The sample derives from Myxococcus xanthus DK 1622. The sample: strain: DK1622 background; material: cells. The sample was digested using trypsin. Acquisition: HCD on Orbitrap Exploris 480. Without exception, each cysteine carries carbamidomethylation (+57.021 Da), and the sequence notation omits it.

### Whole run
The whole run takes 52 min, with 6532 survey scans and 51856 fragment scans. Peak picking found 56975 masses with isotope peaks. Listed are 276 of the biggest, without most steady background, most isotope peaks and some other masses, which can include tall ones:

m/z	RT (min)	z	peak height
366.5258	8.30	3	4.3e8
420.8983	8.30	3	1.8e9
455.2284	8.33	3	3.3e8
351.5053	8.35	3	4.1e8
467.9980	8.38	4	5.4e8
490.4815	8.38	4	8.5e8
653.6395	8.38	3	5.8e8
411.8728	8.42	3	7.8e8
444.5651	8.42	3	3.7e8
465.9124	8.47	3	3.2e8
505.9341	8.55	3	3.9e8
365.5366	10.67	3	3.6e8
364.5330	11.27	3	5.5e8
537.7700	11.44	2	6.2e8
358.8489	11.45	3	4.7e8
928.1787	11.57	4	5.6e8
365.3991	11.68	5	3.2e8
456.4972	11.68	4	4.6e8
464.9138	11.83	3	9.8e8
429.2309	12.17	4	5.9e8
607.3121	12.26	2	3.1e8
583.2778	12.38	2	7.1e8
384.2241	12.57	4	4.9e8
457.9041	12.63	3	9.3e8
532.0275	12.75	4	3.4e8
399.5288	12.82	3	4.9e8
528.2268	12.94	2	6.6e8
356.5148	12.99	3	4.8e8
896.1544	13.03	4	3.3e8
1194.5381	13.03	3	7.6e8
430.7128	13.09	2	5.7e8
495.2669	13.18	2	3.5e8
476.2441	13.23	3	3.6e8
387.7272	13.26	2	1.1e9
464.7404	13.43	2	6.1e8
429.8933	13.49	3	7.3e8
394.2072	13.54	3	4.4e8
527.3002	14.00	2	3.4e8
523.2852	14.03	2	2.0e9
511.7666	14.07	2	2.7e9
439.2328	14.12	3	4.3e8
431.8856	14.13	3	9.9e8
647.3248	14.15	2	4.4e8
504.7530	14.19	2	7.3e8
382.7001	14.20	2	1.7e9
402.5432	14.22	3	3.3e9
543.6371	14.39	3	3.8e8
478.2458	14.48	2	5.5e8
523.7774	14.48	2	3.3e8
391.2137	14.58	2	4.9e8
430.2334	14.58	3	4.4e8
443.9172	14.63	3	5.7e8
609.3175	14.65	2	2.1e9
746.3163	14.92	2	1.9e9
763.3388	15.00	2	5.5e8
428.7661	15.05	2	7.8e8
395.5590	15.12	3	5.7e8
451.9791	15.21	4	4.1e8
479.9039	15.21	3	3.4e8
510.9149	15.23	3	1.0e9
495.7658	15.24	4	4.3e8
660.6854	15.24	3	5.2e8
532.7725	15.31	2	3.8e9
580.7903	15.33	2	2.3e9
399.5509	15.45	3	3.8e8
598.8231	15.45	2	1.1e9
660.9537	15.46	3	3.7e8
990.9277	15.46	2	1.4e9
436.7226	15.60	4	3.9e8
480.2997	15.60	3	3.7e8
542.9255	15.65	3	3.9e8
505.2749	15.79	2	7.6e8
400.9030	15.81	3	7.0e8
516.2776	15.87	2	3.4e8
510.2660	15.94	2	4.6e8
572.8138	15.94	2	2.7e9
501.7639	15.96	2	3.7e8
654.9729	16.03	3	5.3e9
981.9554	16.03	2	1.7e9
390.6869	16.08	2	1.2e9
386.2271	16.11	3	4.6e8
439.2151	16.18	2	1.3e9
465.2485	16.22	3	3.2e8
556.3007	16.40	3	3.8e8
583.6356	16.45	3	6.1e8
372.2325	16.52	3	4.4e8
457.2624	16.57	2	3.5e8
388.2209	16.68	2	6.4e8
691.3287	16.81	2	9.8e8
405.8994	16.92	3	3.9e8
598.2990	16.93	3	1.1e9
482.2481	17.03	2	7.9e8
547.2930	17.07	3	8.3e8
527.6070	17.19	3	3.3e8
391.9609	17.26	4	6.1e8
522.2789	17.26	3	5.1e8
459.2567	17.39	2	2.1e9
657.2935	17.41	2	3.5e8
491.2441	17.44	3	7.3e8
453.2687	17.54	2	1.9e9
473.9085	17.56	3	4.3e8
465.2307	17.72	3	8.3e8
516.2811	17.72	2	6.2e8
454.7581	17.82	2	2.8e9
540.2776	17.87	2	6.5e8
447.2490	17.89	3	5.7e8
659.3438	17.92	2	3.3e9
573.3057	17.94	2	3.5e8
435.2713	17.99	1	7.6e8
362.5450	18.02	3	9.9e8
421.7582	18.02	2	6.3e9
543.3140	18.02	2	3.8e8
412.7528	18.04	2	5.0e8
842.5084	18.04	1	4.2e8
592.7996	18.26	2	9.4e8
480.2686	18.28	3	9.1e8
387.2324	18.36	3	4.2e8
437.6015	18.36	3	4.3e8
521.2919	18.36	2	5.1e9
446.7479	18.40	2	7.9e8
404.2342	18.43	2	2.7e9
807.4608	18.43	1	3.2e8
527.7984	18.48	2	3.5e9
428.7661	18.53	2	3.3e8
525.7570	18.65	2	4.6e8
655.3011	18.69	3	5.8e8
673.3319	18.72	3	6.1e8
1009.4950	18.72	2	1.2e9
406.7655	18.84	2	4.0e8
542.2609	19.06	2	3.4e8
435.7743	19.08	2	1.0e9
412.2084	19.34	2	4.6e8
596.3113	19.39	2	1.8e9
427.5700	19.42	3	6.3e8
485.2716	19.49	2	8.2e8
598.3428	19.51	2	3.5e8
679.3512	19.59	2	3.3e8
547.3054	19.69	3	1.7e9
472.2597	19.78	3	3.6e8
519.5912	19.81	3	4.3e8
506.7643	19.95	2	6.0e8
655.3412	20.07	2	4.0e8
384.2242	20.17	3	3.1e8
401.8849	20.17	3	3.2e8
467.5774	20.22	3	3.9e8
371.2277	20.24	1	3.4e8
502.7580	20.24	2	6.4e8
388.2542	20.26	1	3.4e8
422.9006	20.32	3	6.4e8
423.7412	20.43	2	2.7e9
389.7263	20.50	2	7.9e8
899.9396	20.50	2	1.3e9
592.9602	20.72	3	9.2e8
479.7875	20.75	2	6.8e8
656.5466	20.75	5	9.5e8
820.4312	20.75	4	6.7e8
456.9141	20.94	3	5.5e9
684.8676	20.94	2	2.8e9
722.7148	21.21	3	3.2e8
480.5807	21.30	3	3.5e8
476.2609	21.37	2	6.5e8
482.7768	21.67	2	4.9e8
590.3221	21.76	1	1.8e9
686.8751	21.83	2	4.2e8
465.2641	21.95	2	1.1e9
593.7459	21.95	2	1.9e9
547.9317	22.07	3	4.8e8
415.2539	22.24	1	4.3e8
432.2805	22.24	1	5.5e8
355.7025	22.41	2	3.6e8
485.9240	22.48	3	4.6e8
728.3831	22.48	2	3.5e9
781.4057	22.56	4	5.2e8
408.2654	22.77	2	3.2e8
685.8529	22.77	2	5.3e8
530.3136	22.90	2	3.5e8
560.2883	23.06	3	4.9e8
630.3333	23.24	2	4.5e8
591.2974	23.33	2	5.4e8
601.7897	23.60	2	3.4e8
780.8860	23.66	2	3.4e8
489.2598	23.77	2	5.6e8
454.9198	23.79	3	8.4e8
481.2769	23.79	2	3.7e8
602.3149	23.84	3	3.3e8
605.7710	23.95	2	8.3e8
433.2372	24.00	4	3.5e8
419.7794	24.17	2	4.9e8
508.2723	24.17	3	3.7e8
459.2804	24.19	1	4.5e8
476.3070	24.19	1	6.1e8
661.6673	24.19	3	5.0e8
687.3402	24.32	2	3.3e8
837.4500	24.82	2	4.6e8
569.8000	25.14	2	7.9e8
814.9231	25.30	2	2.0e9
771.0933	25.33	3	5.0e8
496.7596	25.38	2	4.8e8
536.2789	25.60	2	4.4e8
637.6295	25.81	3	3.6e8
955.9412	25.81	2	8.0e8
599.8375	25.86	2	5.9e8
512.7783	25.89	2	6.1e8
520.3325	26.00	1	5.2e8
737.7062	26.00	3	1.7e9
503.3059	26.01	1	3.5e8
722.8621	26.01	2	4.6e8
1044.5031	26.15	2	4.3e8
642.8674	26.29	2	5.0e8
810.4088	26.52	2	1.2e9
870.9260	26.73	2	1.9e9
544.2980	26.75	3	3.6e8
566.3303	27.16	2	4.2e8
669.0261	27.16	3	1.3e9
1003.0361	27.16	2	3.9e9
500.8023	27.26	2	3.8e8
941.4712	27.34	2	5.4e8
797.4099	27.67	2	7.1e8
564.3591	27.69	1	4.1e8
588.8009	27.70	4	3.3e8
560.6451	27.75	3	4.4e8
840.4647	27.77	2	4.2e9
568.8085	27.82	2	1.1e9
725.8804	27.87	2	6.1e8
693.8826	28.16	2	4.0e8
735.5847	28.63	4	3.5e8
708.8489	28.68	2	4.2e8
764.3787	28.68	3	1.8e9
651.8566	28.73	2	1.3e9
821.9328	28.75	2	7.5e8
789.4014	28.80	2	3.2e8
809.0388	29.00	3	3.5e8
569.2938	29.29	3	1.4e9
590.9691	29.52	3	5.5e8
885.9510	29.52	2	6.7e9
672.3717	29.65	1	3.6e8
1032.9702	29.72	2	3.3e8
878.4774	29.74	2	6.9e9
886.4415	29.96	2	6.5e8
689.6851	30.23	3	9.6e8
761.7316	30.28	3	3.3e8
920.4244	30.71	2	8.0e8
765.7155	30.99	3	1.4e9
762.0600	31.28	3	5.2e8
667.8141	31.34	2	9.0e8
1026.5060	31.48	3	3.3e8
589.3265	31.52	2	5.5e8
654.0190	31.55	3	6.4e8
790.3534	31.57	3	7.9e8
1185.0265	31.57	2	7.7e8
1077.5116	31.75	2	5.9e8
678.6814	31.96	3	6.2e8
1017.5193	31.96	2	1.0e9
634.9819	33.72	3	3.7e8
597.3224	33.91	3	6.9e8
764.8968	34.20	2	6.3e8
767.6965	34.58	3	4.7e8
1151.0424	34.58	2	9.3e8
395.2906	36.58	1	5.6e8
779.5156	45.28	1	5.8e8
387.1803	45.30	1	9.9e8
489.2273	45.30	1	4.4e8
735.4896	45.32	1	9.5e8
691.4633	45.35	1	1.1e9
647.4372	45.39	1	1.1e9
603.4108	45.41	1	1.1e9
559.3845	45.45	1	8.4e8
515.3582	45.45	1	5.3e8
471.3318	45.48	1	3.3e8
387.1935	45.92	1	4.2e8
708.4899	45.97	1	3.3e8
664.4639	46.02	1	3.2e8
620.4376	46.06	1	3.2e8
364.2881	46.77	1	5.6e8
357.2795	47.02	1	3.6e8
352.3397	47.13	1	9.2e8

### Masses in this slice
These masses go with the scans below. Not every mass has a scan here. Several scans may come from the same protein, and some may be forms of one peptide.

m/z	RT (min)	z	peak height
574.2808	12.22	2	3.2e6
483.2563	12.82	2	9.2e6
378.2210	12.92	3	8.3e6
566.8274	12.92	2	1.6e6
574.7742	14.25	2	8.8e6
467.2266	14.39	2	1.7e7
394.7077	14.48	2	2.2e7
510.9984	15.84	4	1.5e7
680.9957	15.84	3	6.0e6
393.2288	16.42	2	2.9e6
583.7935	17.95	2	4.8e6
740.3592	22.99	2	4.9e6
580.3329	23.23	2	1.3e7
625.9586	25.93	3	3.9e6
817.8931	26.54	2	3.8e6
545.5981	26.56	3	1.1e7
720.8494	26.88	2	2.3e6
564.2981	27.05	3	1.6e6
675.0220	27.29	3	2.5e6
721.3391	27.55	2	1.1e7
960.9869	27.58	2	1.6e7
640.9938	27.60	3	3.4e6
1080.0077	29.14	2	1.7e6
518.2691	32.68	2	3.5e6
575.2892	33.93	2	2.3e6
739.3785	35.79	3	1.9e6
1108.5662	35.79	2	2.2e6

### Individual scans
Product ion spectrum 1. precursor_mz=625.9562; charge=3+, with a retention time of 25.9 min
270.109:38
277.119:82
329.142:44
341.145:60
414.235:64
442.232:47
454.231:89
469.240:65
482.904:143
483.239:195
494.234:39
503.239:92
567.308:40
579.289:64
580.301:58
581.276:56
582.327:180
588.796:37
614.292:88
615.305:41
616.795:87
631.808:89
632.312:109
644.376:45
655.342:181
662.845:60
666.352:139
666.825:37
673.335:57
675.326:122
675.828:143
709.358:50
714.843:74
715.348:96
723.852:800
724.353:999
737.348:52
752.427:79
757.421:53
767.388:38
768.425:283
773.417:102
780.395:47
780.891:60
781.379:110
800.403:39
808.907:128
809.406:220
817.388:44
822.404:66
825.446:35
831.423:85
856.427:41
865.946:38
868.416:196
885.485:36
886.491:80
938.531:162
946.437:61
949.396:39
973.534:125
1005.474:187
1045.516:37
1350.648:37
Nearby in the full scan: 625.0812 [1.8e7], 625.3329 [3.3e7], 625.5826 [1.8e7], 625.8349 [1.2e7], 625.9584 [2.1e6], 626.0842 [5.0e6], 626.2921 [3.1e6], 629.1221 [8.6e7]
Suggested sequence: HFTDLYGDAFEQAYAK (prob. 0.65)
Fragment assignments:
- b5+, 614.292
- y5+, 580.301
- y6+, 709.358
- y7+, 856.427
- b8+, 949.396

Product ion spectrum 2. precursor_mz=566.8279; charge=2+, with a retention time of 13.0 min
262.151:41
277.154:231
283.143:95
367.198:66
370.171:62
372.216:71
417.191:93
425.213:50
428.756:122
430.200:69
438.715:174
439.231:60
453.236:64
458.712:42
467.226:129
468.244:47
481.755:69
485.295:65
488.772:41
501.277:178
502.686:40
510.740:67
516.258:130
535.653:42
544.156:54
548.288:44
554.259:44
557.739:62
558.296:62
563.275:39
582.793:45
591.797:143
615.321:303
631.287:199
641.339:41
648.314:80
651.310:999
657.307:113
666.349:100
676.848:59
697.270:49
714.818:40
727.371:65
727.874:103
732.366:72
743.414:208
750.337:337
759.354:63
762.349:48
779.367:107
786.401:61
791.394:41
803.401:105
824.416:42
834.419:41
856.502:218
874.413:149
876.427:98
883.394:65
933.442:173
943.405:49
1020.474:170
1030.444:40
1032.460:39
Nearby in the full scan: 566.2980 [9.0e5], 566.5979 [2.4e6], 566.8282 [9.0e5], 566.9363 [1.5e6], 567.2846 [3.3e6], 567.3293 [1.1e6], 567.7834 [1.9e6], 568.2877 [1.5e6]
Suggested sequence: YLLKNPQTR (prob. 0.99)
Fragment assignments:
- y5+, 615.321
- b2+, 277.154
- y7+, 856.502
- y6+, 743.414
- y4+, 501.277
- y7++, 428.756
- y6++, 372.216
- y8++, 485.295
Likely co-fragmented peptide: LSGPQPEYSR (2+, m/z 567.28): y2+ 262.151, y3+ 425.213, y4+ 554.259, y5+ 651.310, y6+ 779.367, y7+ 876.427, y8+ 933.442, y9+ 1020.474

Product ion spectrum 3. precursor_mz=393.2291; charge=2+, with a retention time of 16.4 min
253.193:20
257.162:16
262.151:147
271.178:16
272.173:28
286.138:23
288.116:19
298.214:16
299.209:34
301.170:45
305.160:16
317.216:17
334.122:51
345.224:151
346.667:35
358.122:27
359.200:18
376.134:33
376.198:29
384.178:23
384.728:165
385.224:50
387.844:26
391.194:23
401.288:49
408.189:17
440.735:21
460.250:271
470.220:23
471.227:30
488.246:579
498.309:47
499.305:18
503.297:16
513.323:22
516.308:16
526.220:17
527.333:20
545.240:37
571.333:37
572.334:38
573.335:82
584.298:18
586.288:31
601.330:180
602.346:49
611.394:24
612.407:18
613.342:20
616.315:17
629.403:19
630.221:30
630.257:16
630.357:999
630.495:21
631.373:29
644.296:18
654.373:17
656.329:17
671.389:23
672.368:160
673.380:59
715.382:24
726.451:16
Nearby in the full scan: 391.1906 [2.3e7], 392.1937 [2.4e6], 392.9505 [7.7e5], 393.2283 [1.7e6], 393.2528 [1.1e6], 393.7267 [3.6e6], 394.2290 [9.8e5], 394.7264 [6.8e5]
Suggested sequence: LALPESR (prob. 0.98)
Fragment assignments:
- y4+, 488.246
- y5+, 601.330
- y6+, 672.368
- y2+, 262.151
- y5++, 301.170
- y3+, 391.194
- y5-NH3+, 584.298
- b3+, 298.214

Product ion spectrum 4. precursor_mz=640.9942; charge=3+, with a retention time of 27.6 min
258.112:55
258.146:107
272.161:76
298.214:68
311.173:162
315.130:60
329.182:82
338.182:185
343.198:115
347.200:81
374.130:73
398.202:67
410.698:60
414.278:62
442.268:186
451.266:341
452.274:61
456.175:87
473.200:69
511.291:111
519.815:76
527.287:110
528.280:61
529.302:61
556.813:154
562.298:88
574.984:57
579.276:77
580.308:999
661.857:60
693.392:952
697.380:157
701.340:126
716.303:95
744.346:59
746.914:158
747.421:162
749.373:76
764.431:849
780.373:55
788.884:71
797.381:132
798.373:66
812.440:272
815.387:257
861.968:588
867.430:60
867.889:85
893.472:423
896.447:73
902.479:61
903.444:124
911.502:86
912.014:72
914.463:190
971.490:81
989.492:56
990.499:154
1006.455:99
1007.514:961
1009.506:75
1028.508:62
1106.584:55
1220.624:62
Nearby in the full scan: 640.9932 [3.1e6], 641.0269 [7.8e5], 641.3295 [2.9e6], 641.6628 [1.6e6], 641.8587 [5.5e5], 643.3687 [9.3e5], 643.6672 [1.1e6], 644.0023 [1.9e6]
Suggested sequence: VASALSGDNVNEAIELYR (prob. 0.99)
Fragment assignments:
- y4+, 580.308
- y8+, 1007.514
- y5+, 693.392
- y6+, 764.431
- y7+, 893.472
- y3+, 451.266
- b9+, 815.387
- b10+, 914.463
- b5+, 442.268
- y2+, 338.182
- b4-H2O+, 311.173
- b9-H2O+, 797.381
- b8+, 701.340
- internal-ASAL, 343.198
- b6-H2O+, 511.291
- b3+, 258.146
- y4-H2O+, 562.298
- b4+, 329.182
- y5++, 347.200
- internal-SAL, 272.161
- b10-H2O+, 896.447
- internal-SGDN, 374.130
- y10+, 1220.624
- b11+, 1028.508
- b6+, 529.302
- internal-NEA, 315.130
- y9+, 1106.584

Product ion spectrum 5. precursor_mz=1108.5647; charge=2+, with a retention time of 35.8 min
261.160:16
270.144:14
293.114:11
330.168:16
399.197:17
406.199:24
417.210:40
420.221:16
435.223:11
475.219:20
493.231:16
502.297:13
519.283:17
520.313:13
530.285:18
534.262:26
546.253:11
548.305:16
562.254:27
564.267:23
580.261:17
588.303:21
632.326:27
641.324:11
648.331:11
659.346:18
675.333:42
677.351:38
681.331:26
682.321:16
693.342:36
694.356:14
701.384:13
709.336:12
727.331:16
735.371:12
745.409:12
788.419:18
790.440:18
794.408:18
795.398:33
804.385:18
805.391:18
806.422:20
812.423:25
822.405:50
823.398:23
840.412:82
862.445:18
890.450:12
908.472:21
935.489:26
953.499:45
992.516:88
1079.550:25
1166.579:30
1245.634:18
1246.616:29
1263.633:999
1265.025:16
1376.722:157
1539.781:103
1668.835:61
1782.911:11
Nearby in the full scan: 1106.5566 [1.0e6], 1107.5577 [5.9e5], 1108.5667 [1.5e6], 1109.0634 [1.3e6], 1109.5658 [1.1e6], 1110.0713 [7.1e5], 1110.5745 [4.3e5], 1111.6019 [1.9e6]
Suggested sequence: LFSSLEYLPSSPTLFNSGTR (prob. 0.99)
Fragment assignments:
- y12+, 1263.633
- y13+, 1376.722
- y14+, 1539.781
- y9+, 992.516
- b7+, 840.412
- y15+, 1668.835
- b7-H2O+, 822.405
- b8+, 953.499
- b4-H2O+, 417.210
- b6+, 677.351
- y11+, 1166.579
- y12-NH3+, 1246.616
- y12++, 632.326
- y5+, 534.262
- b8-H2O+, 935.489
- y6+, 681.331
- y10+, 1079.550
- a7+, 812.423
- internal-LEY, 406.199
- y7+, 794.408
- y12-H2O+, 1245.634
- b6-H2O+, 659.346
- internal-LEYL, 519.283
- b2+, 261.160
- internal-SLE, 330.168
- b5+, 548.305
- internal-SLEY, 493.231
- y4+, 420.221
- a5+, 520.313
- b4+, 435.223
- internal-EY, 293.114

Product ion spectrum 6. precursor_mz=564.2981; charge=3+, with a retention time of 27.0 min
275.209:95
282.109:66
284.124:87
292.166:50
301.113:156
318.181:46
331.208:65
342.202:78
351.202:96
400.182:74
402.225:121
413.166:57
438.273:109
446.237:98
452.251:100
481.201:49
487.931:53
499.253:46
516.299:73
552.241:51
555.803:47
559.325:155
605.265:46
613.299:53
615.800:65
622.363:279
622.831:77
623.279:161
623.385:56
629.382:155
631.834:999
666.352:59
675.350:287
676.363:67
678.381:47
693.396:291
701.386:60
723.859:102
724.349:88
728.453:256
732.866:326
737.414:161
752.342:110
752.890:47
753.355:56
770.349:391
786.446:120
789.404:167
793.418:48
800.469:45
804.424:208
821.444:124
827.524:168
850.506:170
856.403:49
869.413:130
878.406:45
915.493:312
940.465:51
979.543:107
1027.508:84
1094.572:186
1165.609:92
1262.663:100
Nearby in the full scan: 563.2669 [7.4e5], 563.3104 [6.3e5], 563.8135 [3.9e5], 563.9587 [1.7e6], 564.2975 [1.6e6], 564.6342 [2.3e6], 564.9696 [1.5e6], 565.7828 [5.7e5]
Suggested sequence: LLDSPADELDAIYKK (prob. 0.90)
Fragment assignments:
- y11++, 631.834
- y13++, 732.866
- y12++, 675.350
- y9+, 1094.572
- y7+, 850.506
- y14++, 789.404
- y6+, 737.414
- y3+, 438.273
- y8+, 979.543
- y13-H2O++, 723.859
- y11+, 1262.663
- y2+, 275.209
- y10+, 1165.609
- y13-NH3++, 724.349
- internal-PAD, 284.124
- b3+, 342.202
- y11-H2O++, 622.831
- y12-H2O++, 666.352
- internal-PADE, 413.166

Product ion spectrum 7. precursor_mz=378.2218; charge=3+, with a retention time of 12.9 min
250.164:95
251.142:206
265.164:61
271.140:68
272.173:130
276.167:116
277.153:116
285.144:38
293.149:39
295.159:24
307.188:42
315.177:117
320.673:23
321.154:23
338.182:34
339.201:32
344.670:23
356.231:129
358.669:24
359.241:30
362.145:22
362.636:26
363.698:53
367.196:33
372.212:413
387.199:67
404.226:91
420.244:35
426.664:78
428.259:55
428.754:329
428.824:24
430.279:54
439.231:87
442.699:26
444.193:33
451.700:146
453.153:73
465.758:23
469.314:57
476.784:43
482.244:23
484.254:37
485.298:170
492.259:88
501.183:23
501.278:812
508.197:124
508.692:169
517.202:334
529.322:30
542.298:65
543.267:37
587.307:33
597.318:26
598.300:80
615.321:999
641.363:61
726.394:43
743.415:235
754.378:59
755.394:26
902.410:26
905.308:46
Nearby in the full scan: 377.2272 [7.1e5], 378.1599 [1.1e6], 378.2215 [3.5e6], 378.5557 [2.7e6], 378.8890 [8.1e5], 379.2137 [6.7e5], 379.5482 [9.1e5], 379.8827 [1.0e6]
Same neutral mass as scan 2, in a different charge state and at about the same time. Recurring here: scan 2's b2+, y4+, y5+, y6+, y6++, y7++ and y8++.
Suggested sequence: YLLKNPQTR (prob. 0.99)
Fragment assignments:
- y5+, 615.321
- y4+, 501.278
- y6++, 372.212
- y7++, 428.754
- y6+, 743.415
- y4++, 251.142
- y8++, 485.298
- internal-LKN, 356.231
- y2+, 276.167
- b2+, 277.153
- y3+, 404.226
- y5-NH3+, 598.300
- y3-NH3+, 387.199
- internal-LLKN, 469.314
- y6-NH3++, 363.698
- y8-NH3++, 476.784
- y6-NH3+, 726.394
- y4-NH3+, 484.254
- b7-H2O++, 420.244
- y5-H2O+, 597.318

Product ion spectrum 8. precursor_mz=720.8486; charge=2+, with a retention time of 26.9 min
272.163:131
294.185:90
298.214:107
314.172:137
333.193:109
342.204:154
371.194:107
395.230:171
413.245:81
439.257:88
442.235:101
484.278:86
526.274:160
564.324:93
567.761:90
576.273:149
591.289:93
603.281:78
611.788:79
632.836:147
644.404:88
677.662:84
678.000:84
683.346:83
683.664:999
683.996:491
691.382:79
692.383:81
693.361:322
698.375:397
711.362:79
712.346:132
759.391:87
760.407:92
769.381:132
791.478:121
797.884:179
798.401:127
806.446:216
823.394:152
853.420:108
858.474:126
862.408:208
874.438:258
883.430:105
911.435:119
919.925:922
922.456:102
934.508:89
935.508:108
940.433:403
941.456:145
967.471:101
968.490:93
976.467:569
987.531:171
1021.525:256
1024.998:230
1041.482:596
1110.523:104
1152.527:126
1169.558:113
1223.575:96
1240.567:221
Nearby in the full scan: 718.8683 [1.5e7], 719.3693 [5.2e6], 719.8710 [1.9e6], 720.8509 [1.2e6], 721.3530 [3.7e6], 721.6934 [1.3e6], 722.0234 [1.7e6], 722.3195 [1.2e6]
Suggested sequence: SLAQTGNGWMTFK (prob. 0.99)
Fragment assignments:
- y9+, 1041.482
- y8+, 940.433
- y11+, 1240.567
- y3+, 395.230
- y4+, 526.274
- y10-H2O++, 576.273
- y5+, 712.346
- y6+, 769.381
- b3+, 272.163
- y10-NH3+, 1152.527
- y10+, 1169.558
- y7+, 883.430
- y11-NH3+, 1223.575
- y2+, 294.185
- y11-H2O++, 611.788
- b8-H2O+, 711.362

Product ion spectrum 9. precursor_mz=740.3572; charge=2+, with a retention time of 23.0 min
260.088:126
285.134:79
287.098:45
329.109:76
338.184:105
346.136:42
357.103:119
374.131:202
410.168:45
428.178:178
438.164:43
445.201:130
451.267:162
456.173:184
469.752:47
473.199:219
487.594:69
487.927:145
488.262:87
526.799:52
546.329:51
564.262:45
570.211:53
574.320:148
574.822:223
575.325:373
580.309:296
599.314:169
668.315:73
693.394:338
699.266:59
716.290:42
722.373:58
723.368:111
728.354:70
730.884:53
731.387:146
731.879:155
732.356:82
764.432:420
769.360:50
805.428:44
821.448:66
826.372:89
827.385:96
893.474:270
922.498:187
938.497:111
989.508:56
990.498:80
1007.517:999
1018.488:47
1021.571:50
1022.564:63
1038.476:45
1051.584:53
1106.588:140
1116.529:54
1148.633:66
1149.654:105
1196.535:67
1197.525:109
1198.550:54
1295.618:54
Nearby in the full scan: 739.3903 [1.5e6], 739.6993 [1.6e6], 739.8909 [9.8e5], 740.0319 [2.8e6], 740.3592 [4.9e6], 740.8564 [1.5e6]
Relative to scan 4, the neutral mass is about 441.26 Da lighter. Recurring here: scan 4's y2+, y3+, y4+, y5+, y6+, y7+, y8+ and y9+. Shifted by that mass: scan 4's b9+ to 374.131 (b4+ here), b10+ to 473.199 (b5+ here).
Suggested sequence: SGDNVNEAIELYR (prob. 0.99)
Fragment assignments:
- y8+, 1007.517
- y6+, 764.432
- y5+, 693.394
- y4+, 580.309
- y7+, 893.474
- b5+, 473.199
- b4+, 374.131
- b5-NH3+, 456.173
- y3+, 451.267
- y9+, 1106.588
- b3+, 260.088
- b4-NH3+, 357.103
- y2+, 338.184
- y8-NH3+, 990.498
- b7-NH3+, 699.266
- y8-H2O+, 989.508
- b6-NH3+, 570.211
- internal-GDN, 287.098
- a4+, 346.136
- b7+, 716.290

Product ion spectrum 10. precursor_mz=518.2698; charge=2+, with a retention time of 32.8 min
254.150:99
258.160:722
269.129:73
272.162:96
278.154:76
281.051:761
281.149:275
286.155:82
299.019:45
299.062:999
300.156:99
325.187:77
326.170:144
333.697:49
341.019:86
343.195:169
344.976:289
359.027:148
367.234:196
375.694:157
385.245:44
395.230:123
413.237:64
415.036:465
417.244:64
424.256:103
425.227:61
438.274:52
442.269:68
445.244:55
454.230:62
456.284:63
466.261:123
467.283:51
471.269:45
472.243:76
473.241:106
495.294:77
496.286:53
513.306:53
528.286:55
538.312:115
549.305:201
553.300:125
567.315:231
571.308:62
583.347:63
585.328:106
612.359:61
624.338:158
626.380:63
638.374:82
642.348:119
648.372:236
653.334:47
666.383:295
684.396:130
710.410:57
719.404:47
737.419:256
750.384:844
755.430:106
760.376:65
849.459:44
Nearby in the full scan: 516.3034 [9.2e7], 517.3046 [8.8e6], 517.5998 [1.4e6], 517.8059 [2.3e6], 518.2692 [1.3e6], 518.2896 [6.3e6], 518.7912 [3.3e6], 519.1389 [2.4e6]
Suggested sequence: WVPDLFMK (prob. 0.99)
Fragment assignments:
- y6+, 750.384
- a2+, 258.160
- y6++, 375.694
- internal-PDL, 326.170
- y4+, 538.312
- internal-PDLF, 473.241
- b2+, 286.155
- y2+, 278.154
- y3+, 425.227
- y5+, 653.334
- y7+, 849.459

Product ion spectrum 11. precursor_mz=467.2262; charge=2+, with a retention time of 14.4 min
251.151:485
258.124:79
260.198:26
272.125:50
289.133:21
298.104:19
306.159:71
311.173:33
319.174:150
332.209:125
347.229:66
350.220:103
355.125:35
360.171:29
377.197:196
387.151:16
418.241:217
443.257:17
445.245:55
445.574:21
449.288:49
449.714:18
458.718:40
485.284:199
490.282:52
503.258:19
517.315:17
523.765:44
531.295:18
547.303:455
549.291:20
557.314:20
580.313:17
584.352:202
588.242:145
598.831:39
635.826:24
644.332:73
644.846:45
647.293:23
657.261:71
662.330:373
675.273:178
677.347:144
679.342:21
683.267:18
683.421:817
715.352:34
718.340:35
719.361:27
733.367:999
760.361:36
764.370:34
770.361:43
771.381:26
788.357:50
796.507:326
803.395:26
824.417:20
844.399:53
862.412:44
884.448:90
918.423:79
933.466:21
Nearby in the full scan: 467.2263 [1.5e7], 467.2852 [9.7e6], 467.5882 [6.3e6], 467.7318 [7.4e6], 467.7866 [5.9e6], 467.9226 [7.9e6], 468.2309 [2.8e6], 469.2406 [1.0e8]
Suggested sequence: AEADGLAMR (prob. 0.99)
Fragment assignments:
- y7+, 733.367
- y5+, 547.303
- y6+, 662.330
- y3+, 377.197
- y2+, 306.159
- y8-H2O+, 844.399
- y4+, 490.282
- b3+, 272.125
- y8+, 862.412
- precursor-NH3++, 458.718
- y7-H2O+, 715.352
- y3-NH3+, 360.171
- y2-NH3+, 289.133
- b4+, 387.151
Likely co-fragmented peptide: HLVVPVNR (2+, m/z 467.29): b2+ 251.151, b3+ 350.220, b4+ 449.288, y4+ 485.284, y5+ 584.352, y6+ 683.421, y7+ 796.507

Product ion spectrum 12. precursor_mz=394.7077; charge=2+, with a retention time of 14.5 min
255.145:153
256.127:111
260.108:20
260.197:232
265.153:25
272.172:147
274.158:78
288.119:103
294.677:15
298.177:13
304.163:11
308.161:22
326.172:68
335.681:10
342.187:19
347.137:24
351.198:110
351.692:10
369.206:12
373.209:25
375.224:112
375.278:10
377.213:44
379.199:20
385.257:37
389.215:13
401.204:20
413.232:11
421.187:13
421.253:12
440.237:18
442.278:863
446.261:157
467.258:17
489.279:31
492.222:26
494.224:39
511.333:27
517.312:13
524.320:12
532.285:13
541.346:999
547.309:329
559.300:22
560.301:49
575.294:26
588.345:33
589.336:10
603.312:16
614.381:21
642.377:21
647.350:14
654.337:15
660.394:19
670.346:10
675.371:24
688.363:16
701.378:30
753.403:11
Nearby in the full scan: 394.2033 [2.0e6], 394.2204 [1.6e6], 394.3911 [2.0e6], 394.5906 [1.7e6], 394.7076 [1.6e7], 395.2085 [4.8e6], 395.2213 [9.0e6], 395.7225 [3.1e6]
Suggested sequence: SCVGLPR (prob. 0.99)
Fragment assignments:
- y5+, 541.346
- y4+, 442.278
- y2-NH3+, 255.145
- y2+, 272.172
- y3+, 385.257
- y6+, 701.378
- b3+, 347.137
- internal-CV, 260.108
- y5-NH3+, 524.320

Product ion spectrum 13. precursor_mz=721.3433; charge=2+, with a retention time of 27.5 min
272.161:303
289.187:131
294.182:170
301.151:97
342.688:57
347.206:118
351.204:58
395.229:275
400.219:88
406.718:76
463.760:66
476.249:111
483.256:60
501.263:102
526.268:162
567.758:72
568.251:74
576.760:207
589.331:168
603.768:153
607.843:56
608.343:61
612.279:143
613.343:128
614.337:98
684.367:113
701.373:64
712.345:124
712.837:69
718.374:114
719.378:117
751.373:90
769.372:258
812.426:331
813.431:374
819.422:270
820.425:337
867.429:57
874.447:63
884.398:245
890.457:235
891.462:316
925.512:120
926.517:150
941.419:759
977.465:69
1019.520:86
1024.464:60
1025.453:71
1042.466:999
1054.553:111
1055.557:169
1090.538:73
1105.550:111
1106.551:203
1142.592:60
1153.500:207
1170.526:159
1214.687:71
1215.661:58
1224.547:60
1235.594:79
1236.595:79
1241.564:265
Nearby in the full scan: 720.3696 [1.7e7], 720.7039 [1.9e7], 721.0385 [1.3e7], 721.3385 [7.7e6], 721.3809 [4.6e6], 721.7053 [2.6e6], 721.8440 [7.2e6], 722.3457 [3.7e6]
Against scan 8, the neutral mass is about 0.99 Da heavier. The peaks in common include scan 8's b3+, y2+, y3+, y4+, y5+ and y6+. Shifted by that mass: scan 8's y8+ to 941.419, y9+ to 1042.466, y10+ to 1170.526, y11+ to 1241.564.
Suggested sequence: SLAQTGN[+0.9840]GWMTFK (prob. 0.99)
Fragment assignments:
- y9+, 1042.466
- y8+, 941.419
- b3+, 272.161
- y3+, 395.229
- y11+, 1241.564
- y6+, 769.372
- y7+, 884.398
- y10-H2O++, 576.760
- y10-NH3+, 1153.500
- y2+, 294.182
- y4+, 526.268
- y10+, 1170.526
- y11-H2O++, 612.279
- y5+, 712.345
- b5+, 501.263
- internal-AQT, 301.151
- b4+, 400.219
- y9-H2O+, 1024.464
- b5-H2O+, 483.256
- y11-NH3+, 1224.547

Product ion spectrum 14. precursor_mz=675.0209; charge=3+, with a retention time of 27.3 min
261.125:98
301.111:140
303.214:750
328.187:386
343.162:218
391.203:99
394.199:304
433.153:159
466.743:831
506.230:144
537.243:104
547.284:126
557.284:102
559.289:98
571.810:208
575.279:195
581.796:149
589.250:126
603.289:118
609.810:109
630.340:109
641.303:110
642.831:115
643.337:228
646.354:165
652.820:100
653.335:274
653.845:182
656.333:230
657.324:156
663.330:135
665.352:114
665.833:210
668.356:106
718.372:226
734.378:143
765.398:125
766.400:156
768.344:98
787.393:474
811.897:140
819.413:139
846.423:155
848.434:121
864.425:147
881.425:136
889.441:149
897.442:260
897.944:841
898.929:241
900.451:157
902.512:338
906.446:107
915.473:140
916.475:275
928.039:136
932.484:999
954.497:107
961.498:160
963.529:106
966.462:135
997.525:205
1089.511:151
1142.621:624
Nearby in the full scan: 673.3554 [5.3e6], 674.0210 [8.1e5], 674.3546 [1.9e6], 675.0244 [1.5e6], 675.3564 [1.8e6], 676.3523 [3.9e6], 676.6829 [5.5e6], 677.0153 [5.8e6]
Suggested sequence: VIDLNYYPIPTAASSN[+0.9840]KR (prob. 0.85)
Fragment assignments:
- y9+, 932.484
- y9++, 466.743
- y2+, 303.214
- y11+, 1142.621
- b3+, 328.187
- b17-NH3++, 916.475
- y12++, 653.335
- y16-NH3++, 897.442
- b6+, 718.372
- internal-DLN, 343.162
- y11++, 571.810
- y5-NH3+, 575.279
- b7-NH3+, 864.425
- y7+, 734.378
- b7+, 881.425
- y6+, 663.330
- y15++, 848.434

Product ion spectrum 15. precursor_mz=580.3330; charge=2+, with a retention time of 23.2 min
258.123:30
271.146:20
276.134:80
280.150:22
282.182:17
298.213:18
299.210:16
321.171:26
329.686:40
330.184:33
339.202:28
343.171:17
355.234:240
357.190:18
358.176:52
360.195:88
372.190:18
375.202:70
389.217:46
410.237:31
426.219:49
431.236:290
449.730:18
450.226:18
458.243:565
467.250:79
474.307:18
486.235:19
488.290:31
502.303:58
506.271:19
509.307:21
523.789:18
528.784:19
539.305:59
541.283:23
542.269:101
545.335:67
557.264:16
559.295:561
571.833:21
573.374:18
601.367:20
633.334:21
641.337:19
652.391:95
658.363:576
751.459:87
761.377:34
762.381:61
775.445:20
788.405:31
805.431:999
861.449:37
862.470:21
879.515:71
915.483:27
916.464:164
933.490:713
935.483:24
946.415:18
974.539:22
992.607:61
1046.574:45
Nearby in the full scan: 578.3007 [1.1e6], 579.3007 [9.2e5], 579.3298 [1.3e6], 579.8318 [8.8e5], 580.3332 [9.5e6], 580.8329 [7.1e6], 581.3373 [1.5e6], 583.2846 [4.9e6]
Suggested sequence: LLQFVQANAR (prob. 0.99)
Fragment assignments:
- y7+, 805.431
- y8+, 933.490
- y6+, 658.363
- y5+, 559.295
- y4+, 431.236
- b3+, 355.234
- y8-NH3+, 916.464
- y5-NH3+, 542.269
- y3+, 360.195
- internal-QF, 276.134
- y8++, 467.250
- internal-QFV, 375.202
- b4+, 502.303
- internal-LQF, 389.217
- y9+, 1046.574
- y6++, 329.686
- y7-NH3+, 788.405
- internal-LQFV, 488.290
- y6-NH3++, 321.171
- y5++, 280.150
- b5+, 601.367
- y6-NH3+, 641.337
- y9++, 523.789
- a4+, 474.307
- a5+, 573.374
- y3-NH3+, 343.171

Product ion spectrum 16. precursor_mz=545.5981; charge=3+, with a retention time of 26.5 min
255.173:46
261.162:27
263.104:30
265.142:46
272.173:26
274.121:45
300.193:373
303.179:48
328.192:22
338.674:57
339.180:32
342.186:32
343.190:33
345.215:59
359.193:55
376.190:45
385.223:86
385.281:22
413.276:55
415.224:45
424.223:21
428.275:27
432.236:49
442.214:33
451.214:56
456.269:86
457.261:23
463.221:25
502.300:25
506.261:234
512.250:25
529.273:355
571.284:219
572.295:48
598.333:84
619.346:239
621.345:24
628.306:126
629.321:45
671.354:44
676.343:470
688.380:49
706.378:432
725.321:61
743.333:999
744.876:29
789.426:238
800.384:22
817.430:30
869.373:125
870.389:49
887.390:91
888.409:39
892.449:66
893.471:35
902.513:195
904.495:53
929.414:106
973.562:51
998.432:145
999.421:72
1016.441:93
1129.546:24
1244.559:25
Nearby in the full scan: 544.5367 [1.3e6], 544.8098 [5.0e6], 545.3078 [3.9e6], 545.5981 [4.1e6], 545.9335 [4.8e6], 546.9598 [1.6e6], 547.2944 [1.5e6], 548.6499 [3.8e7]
Suggested sequence: RVEADGDWSLFDPK (prob. 0.99)
Fragment assignments:
- b7+, 743.333
- y6+, 706.378
- y5+, 619.346
- y4+, 506.261
- b5+, 571.284
- b9-H2O+, 998.432
- b6+, 628.306
- b8+, 929.414
- b9+, 1016.441
- b3+, 385.223
- b9-NH3+, 999.421
- b7-H2O+, 725.321
- y3+, 359.193
- internal-WS, 274.121
- internal-LFD, 376.190
- internal-FD, 263.104
- internal-LF, 261.162
- internal-SLFD, 463.221

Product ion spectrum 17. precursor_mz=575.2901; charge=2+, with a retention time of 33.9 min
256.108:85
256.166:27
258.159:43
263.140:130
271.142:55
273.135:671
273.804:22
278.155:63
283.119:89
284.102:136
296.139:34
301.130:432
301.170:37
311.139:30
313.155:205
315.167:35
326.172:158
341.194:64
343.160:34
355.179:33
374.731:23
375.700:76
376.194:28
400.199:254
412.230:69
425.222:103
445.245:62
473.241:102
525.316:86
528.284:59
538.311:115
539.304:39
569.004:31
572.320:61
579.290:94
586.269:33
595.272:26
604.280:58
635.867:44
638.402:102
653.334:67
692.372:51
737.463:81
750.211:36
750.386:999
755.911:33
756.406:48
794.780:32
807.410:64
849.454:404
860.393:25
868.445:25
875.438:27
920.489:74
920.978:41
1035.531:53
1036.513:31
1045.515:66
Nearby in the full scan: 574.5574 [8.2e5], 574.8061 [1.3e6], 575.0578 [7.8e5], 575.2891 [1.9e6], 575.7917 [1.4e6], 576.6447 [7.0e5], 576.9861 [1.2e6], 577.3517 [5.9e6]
Relative to scan 10, the neutral mass is about 114.04 Da heavier. The peaks in common include that scan's y2+, y3+, y4+, y5+, y6+, y6++ and y7+. Shifted by that mass: scan 10's b2+ to 400.199 (b3+ here).
Suggested sequence: NWVPDLFMK (prob. 0.99)
Fragment assignments:
- y6+, 750.386
- a2+, 273.135
- b2+, 301.130
- y7+, 849.454
- b3+, 400.199
- internal-PDL, 326.172
- b2-NH3+, 284.102
- y4+, 538.311
- y3+, 425.222
- internal-PDLF, 473.241
- b2-H2O+, 283.119
- y6++, 375.700
- y5+, 653.334
- y2+, 278.155
- internal-PDLFM, 604.280
- y8+, 1035.531

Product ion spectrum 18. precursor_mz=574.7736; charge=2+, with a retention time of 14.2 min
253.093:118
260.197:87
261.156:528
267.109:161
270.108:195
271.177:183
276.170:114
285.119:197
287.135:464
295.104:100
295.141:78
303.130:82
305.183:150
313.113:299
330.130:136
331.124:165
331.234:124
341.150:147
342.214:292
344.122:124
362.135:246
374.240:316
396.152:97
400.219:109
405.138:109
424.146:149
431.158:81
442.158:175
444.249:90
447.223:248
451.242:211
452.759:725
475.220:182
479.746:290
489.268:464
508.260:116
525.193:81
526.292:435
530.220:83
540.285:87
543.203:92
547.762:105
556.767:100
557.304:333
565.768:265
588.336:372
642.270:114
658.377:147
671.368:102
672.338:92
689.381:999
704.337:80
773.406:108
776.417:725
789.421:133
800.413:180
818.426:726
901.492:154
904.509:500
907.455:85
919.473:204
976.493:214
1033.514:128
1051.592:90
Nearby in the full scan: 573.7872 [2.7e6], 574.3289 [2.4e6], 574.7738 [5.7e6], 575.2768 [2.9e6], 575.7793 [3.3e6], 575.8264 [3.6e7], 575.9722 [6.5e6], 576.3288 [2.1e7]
Suggested sequence: N[+0.9840]GGTETVDLNK (prob. 0.99)
Fragment assignments:
- y6+, 689.381
- y7+, 818.426
- y2+, 261.156
- y4+, 489.268
- y5+, 588.336
- y3+, 374.240
- b4-H2O+, 313.113
- y9-H2O++, 479.746
- precursor-H2O++, 565.768
- y9+, 976.493
- y8+, 919.473
- y7-H2O+, 800.413
- b5-H2O+, 442.158
- b4+, 331.124
- y10+, 1033.514
- y10-H2O++, 508.260
- b7-H2O+, 642.270
- y6-H2O+, 671.368
- b6-H2O+, 543.203
- a4+, 303.130

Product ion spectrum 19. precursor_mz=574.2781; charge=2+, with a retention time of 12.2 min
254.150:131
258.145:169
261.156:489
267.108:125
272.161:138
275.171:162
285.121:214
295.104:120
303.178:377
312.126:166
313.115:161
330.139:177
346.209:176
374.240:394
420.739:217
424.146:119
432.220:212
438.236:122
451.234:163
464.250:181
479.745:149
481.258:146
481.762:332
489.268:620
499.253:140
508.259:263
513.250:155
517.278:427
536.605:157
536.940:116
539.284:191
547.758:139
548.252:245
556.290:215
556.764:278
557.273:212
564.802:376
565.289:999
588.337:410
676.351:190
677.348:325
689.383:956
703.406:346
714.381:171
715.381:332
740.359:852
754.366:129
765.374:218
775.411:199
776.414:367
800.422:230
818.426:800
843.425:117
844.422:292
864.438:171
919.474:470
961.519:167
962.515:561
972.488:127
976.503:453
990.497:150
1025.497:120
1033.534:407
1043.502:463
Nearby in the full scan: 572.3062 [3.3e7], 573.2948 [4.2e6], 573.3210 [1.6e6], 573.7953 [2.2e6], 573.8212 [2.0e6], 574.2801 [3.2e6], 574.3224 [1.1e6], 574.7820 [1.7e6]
Against scan 18, the neutral mass is about 0.99 Da lighter. The peaks in common include scan 18's y2+, y3+, y4+, y5+, y6+, y7+, y8+ and y9+. Moved by the same mass: scan 18's b4+ to 330.139.
Suggested sequence: NGGTETVDLNK (prob. 0.90)
Fragment assignments:
- y6+, 689.383
- y7+, 818.426
- y4+, 489.268
- y2+, 261.156
- y8+, 919.474
- y9+, 976.503
- y5+, 588.337
- y3+, 374.240
- y10-H2O++, 508.259
- y7-H2O+, 800.422
- b4+, 330.139
- y8-H2O++, 451.234
- b4-NH3+, 313.115
- y9-H2O++, 479.745

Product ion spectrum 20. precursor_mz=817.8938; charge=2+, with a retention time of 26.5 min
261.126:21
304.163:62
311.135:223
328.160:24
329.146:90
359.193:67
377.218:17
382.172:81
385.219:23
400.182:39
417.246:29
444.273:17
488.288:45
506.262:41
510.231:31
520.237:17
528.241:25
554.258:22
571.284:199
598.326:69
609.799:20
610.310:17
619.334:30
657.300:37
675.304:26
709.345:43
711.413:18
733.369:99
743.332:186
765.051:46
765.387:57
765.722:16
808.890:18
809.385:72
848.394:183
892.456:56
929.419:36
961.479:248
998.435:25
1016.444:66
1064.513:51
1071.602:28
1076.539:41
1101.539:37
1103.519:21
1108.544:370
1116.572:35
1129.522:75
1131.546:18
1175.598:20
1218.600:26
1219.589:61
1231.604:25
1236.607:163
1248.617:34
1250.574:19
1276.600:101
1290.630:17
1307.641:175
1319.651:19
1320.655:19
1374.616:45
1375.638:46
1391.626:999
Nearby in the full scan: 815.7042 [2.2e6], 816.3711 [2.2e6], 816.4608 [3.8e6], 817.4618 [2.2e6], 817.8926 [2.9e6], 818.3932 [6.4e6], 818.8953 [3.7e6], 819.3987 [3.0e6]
Same neutral mass as scan 16, in a different charge state and at about the same time. The peaks in common include that scan's b3+, b5+, b7+, b8+, b9+, y3+ and y4+.
Suggested sequence: RVEADGDWSLFDPK (prob. 0.99)
Fragment assignments:
- b12+, 1391.626
- b5+, 571.284
- b7+, 743.332
- b11+, 1276.600
- b10+, 1129.522
- precursor-NH3++, 809.385
- y3+, 359.193
- b9+, 1016.444
- y7+, 892.456
- y9+, 1064.513
- y4+, 506.262
- a10+, 1101.539
- b8+, 929.419
- b9-H2O+, 998.435
- b3+, 385.219
- b5-NH3+, 554.258
- y11+, 1250.574
- precursor-H2O++, 808.890

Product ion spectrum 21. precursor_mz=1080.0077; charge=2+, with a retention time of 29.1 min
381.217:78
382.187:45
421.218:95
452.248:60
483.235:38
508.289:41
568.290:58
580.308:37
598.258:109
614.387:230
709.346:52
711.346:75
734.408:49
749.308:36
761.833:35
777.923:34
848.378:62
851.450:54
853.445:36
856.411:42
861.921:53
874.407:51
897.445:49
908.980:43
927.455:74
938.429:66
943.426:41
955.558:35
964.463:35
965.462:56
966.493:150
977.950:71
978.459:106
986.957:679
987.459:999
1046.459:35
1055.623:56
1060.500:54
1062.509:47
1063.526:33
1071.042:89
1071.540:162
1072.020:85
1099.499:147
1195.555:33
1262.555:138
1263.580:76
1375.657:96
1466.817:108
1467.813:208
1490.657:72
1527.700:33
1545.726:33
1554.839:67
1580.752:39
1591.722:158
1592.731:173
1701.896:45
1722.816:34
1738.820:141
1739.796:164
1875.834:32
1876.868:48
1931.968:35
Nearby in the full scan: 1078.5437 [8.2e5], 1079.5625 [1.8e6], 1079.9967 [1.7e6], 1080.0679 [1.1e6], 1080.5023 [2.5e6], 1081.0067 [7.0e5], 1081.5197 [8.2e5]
Suggested sequence: SVPHFTDLYGDAFEQAYAK (prob. 0.99)
Fragment assignments:
- y17++ isotope, 987.459
- y17++, 986.957
- y14+ isotope, 1592.731
- y14+, 1591.722
- y10+, 1099.499
- y15+, 1738.820
- y11+, 1262.555
- internal-PHFTD, 598.258
- y17-NH3++, 978.459
- y12+, 1375.657
- b4+, 421.218
- y3+, 381.217
- internal-PHFTDL, 711.346
- y8+, 927.455
- y13+, 1490.657
- y17-H2O++, 977.950
- y16++, 938.429
- y4+, 452.248
- b5+, 568.290
- b9+, 1060.500
- y6+, 709.346
- b8+, 897.445
- internal-PHF, 382.187
- y7+, 856.411
- internal-PHFT, 483.235
- y5+, 580.308
- y16+, 1875.834

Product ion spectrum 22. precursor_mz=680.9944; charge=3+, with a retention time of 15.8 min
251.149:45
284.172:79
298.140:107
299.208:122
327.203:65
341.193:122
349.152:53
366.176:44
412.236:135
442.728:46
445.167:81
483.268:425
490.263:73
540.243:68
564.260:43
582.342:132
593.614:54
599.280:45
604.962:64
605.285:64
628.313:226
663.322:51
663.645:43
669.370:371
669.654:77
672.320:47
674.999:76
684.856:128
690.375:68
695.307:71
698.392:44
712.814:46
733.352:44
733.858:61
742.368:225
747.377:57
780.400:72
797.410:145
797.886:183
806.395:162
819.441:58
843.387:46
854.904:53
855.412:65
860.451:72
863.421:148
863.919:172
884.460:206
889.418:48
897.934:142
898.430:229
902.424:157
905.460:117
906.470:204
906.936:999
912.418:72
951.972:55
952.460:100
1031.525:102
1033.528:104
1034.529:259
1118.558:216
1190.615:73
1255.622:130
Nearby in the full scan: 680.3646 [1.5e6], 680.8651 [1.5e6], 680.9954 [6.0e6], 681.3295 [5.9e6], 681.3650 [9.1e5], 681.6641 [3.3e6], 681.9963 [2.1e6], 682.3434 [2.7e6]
Suggested sequence: EVSNQDIHSFSQSVAAGHK (prob. 0.99)
Fragment assignments:
- y17++, 906.936
- y5+, 483.268
- y7+, 669.370
- y17-NH3++, 898.430
- y12++, 628.313
- y14++, 742.368
- y11+, 1118.558
- y9+, 884.460
- y15-NH3++, 797.886
- y16++ isotope, 863.919
- y15++, 806.395
- y16++, 863.421
- y17-H2O++, 897.934
- y4+, 412.236
- y6+, 582.342
- y12+, 1255.622
- y13++, 684.856
- y3+, 341.193
- b3-H2O+, 298.140
- y10+, 1031.525
- internal-SNQD, 445.167
- y2+, 284.172
- precursor-H2O+++, 674.999
- y8-NH3+, 780.400
- b5-H2O+, 540.243
- y16-NH3++ isotope, 855.412
- y17+++, 604.962
- y14-NH3++, 733.858
- y16-NH3++, 854.904
- y9++, 442.728
- internal-IH, 251.149
- internal-DIH, 366.176

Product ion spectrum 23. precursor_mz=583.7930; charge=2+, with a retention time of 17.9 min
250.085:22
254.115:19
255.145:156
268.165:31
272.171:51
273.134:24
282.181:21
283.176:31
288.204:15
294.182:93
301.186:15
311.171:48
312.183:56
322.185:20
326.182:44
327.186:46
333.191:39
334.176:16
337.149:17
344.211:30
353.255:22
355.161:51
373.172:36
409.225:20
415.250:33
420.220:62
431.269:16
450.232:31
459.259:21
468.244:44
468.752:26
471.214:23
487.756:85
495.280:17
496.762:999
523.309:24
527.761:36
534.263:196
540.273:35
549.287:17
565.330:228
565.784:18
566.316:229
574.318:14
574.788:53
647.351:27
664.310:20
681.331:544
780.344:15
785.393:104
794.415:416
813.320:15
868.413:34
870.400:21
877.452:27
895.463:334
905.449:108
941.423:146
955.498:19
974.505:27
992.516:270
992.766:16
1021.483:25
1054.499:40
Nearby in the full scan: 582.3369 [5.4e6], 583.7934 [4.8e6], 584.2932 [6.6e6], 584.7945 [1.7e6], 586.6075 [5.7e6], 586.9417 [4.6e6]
Relative to scan 5, this peptide measures about 1049.54 Da lighter. The peaks in common include that scan's y4+, y5+, y6+, y7+ and y9+.
Suggested sequence: SSPTLFNSGTR (prob. 0.99)
Fragment assignments:
- y9++, 496.762
- y6+, 681.331
- y7+, 794.415
- y8+, 895.463
- y9+, 992.516
- y5+, 534.263
- y9-H2O++, 487.756
- y4+, 420.220
- precursor-H2O++, 574.788
- b4-H2O+, 355.161
- b5-H2O+, 468.244
- y3+, 333.191
- b4+, 373.172
- y10++, 540.273
- y9-H2O+, 974.505
- y8-H2O+, 877.452
- internal-PTLF, 459.259
- y6-NH3+, 664.310
- b3-H2O+, 254.115

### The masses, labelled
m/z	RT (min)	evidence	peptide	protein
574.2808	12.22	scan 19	NGGTETVDLNK	Ribonucleoside-diphosphate reductase (Q1D2B1)
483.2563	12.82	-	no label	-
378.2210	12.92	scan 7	YLLKNPQTR	Ribonucleoside-diphosphate reductase (Q1D2B1)
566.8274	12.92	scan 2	YLLKNPQTR	Ribonucleoside-diphosphate reductase (Q1D2B1)
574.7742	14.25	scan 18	N[+0.9840]GGTETVDLNK	Ribonucleoside-diphosphate reductase (Q1D2B1)
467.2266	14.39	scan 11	AEADGLAMR	Ribonucleoside-diphosphate reductase (Q1D2B1)
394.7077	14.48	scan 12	SCVGLPR	Ribonucleoside-diphosphate reductase (Q1D2B1)
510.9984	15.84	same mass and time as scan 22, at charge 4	EVSNQDIHSFSQSVAAGHK	Ribonucleoside-diphosphate reductase (Q1D2B1)
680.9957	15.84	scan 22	EVSNQDIHSFSQSVAAGHK	Ribonucleoside-diphosphate reductase (Q1D2B1)
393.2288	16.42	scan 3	LALPESR	hemA
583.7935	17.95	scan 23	SSPTLFNSGTR	Ribonucleoside-diphosphate reductase (Q1D2B1)
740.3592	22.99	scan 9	SGDNVNEAIELYR	Ribonucleoside-diphosphate reductase (Q1D2B1)
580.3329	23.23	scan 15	LLQFVQANAR	Ribonucleoside-diphosphate reductase (Q1D2B1)
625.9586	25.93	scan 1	HFTDLYGDAFEQAYAK (uncertain)	Ribonucleoside-diphosphate reductase (Q1D2B1), if the peptide is right
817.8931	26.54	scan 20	RVEADGDWSLFDPK	Ribonucleoside-diphosphate reductase (Q1D2B1)
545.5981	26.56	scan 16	RVEADGDWSLFDPK	Ribonucleoside-diphosphate reductase (Q1D2B1)
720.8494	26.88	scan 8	SLAQTGNGWMTFK	Ribonucleoside-diphosphate reductase (Q1D2B1)
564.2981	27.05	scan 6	LLDSPADELDAIYKK	Ribonucleoside-diphosphate reductase (Q1D2B1)
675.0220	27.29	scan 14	VIDLNYYPIPTAASSN[+0.9840]KR	Ribonucleoside-diphosphate reductase (Q1D2B1)
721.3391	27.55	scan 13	SLAQTGN[+0.9840]GWMTFK	Ribonucleoside-diphosphate reductase (Q1D2B1)
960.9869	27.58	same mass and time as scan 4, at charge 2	VASALSGDNVNEAIELYR	Ribonucleoside-diphosphate reductase (Q1D2B1)
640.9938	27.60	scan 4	VASALSGDNVNEAIELYR	Ribonucleoside-diphosphate reductase (Q1D2B1)
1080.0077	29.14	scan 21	SVPHFTDLYGDAFEQAYAK	Ribonucleoside-diphosphate reductase (Q1D2B1)
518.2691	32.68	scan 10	WVPDLFMK	Ribonucleoside-diphosphate reductase (Q1D2B1)
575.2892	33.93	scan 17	NWVPDLFMK	Ribonucleoside-diphosphate reductase (Q1D2B1)
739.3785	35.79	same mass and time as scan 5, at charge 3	LFSSLEYLPSSPTLFNSGTR	Ribonucleoside-diphosphate reductase (Q1D2B1)
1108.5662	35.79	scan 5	LFSSLEYLPSSPTLFNSGTR	Ribonucleoside-diphosphate reductase (Q1D2B1)

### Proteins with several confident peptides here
- Scans 2, 4, 5, 6, 7, 8, 9, 10, 11, 12, 13, 14, 15, 16, 17, 18, 19, 20, 21, 22 and 23: 17 peptides of Ribonucleoside-diphosphate reductase (MXAN_5057, Q1D2B1). These scans cover residues 7-17, 25-31, 87-105, 113-122, 148-156, 169-206, 215-229, 326-376, 390-402 and 475-492 of its 785 residues. Scan 1 may belong here too.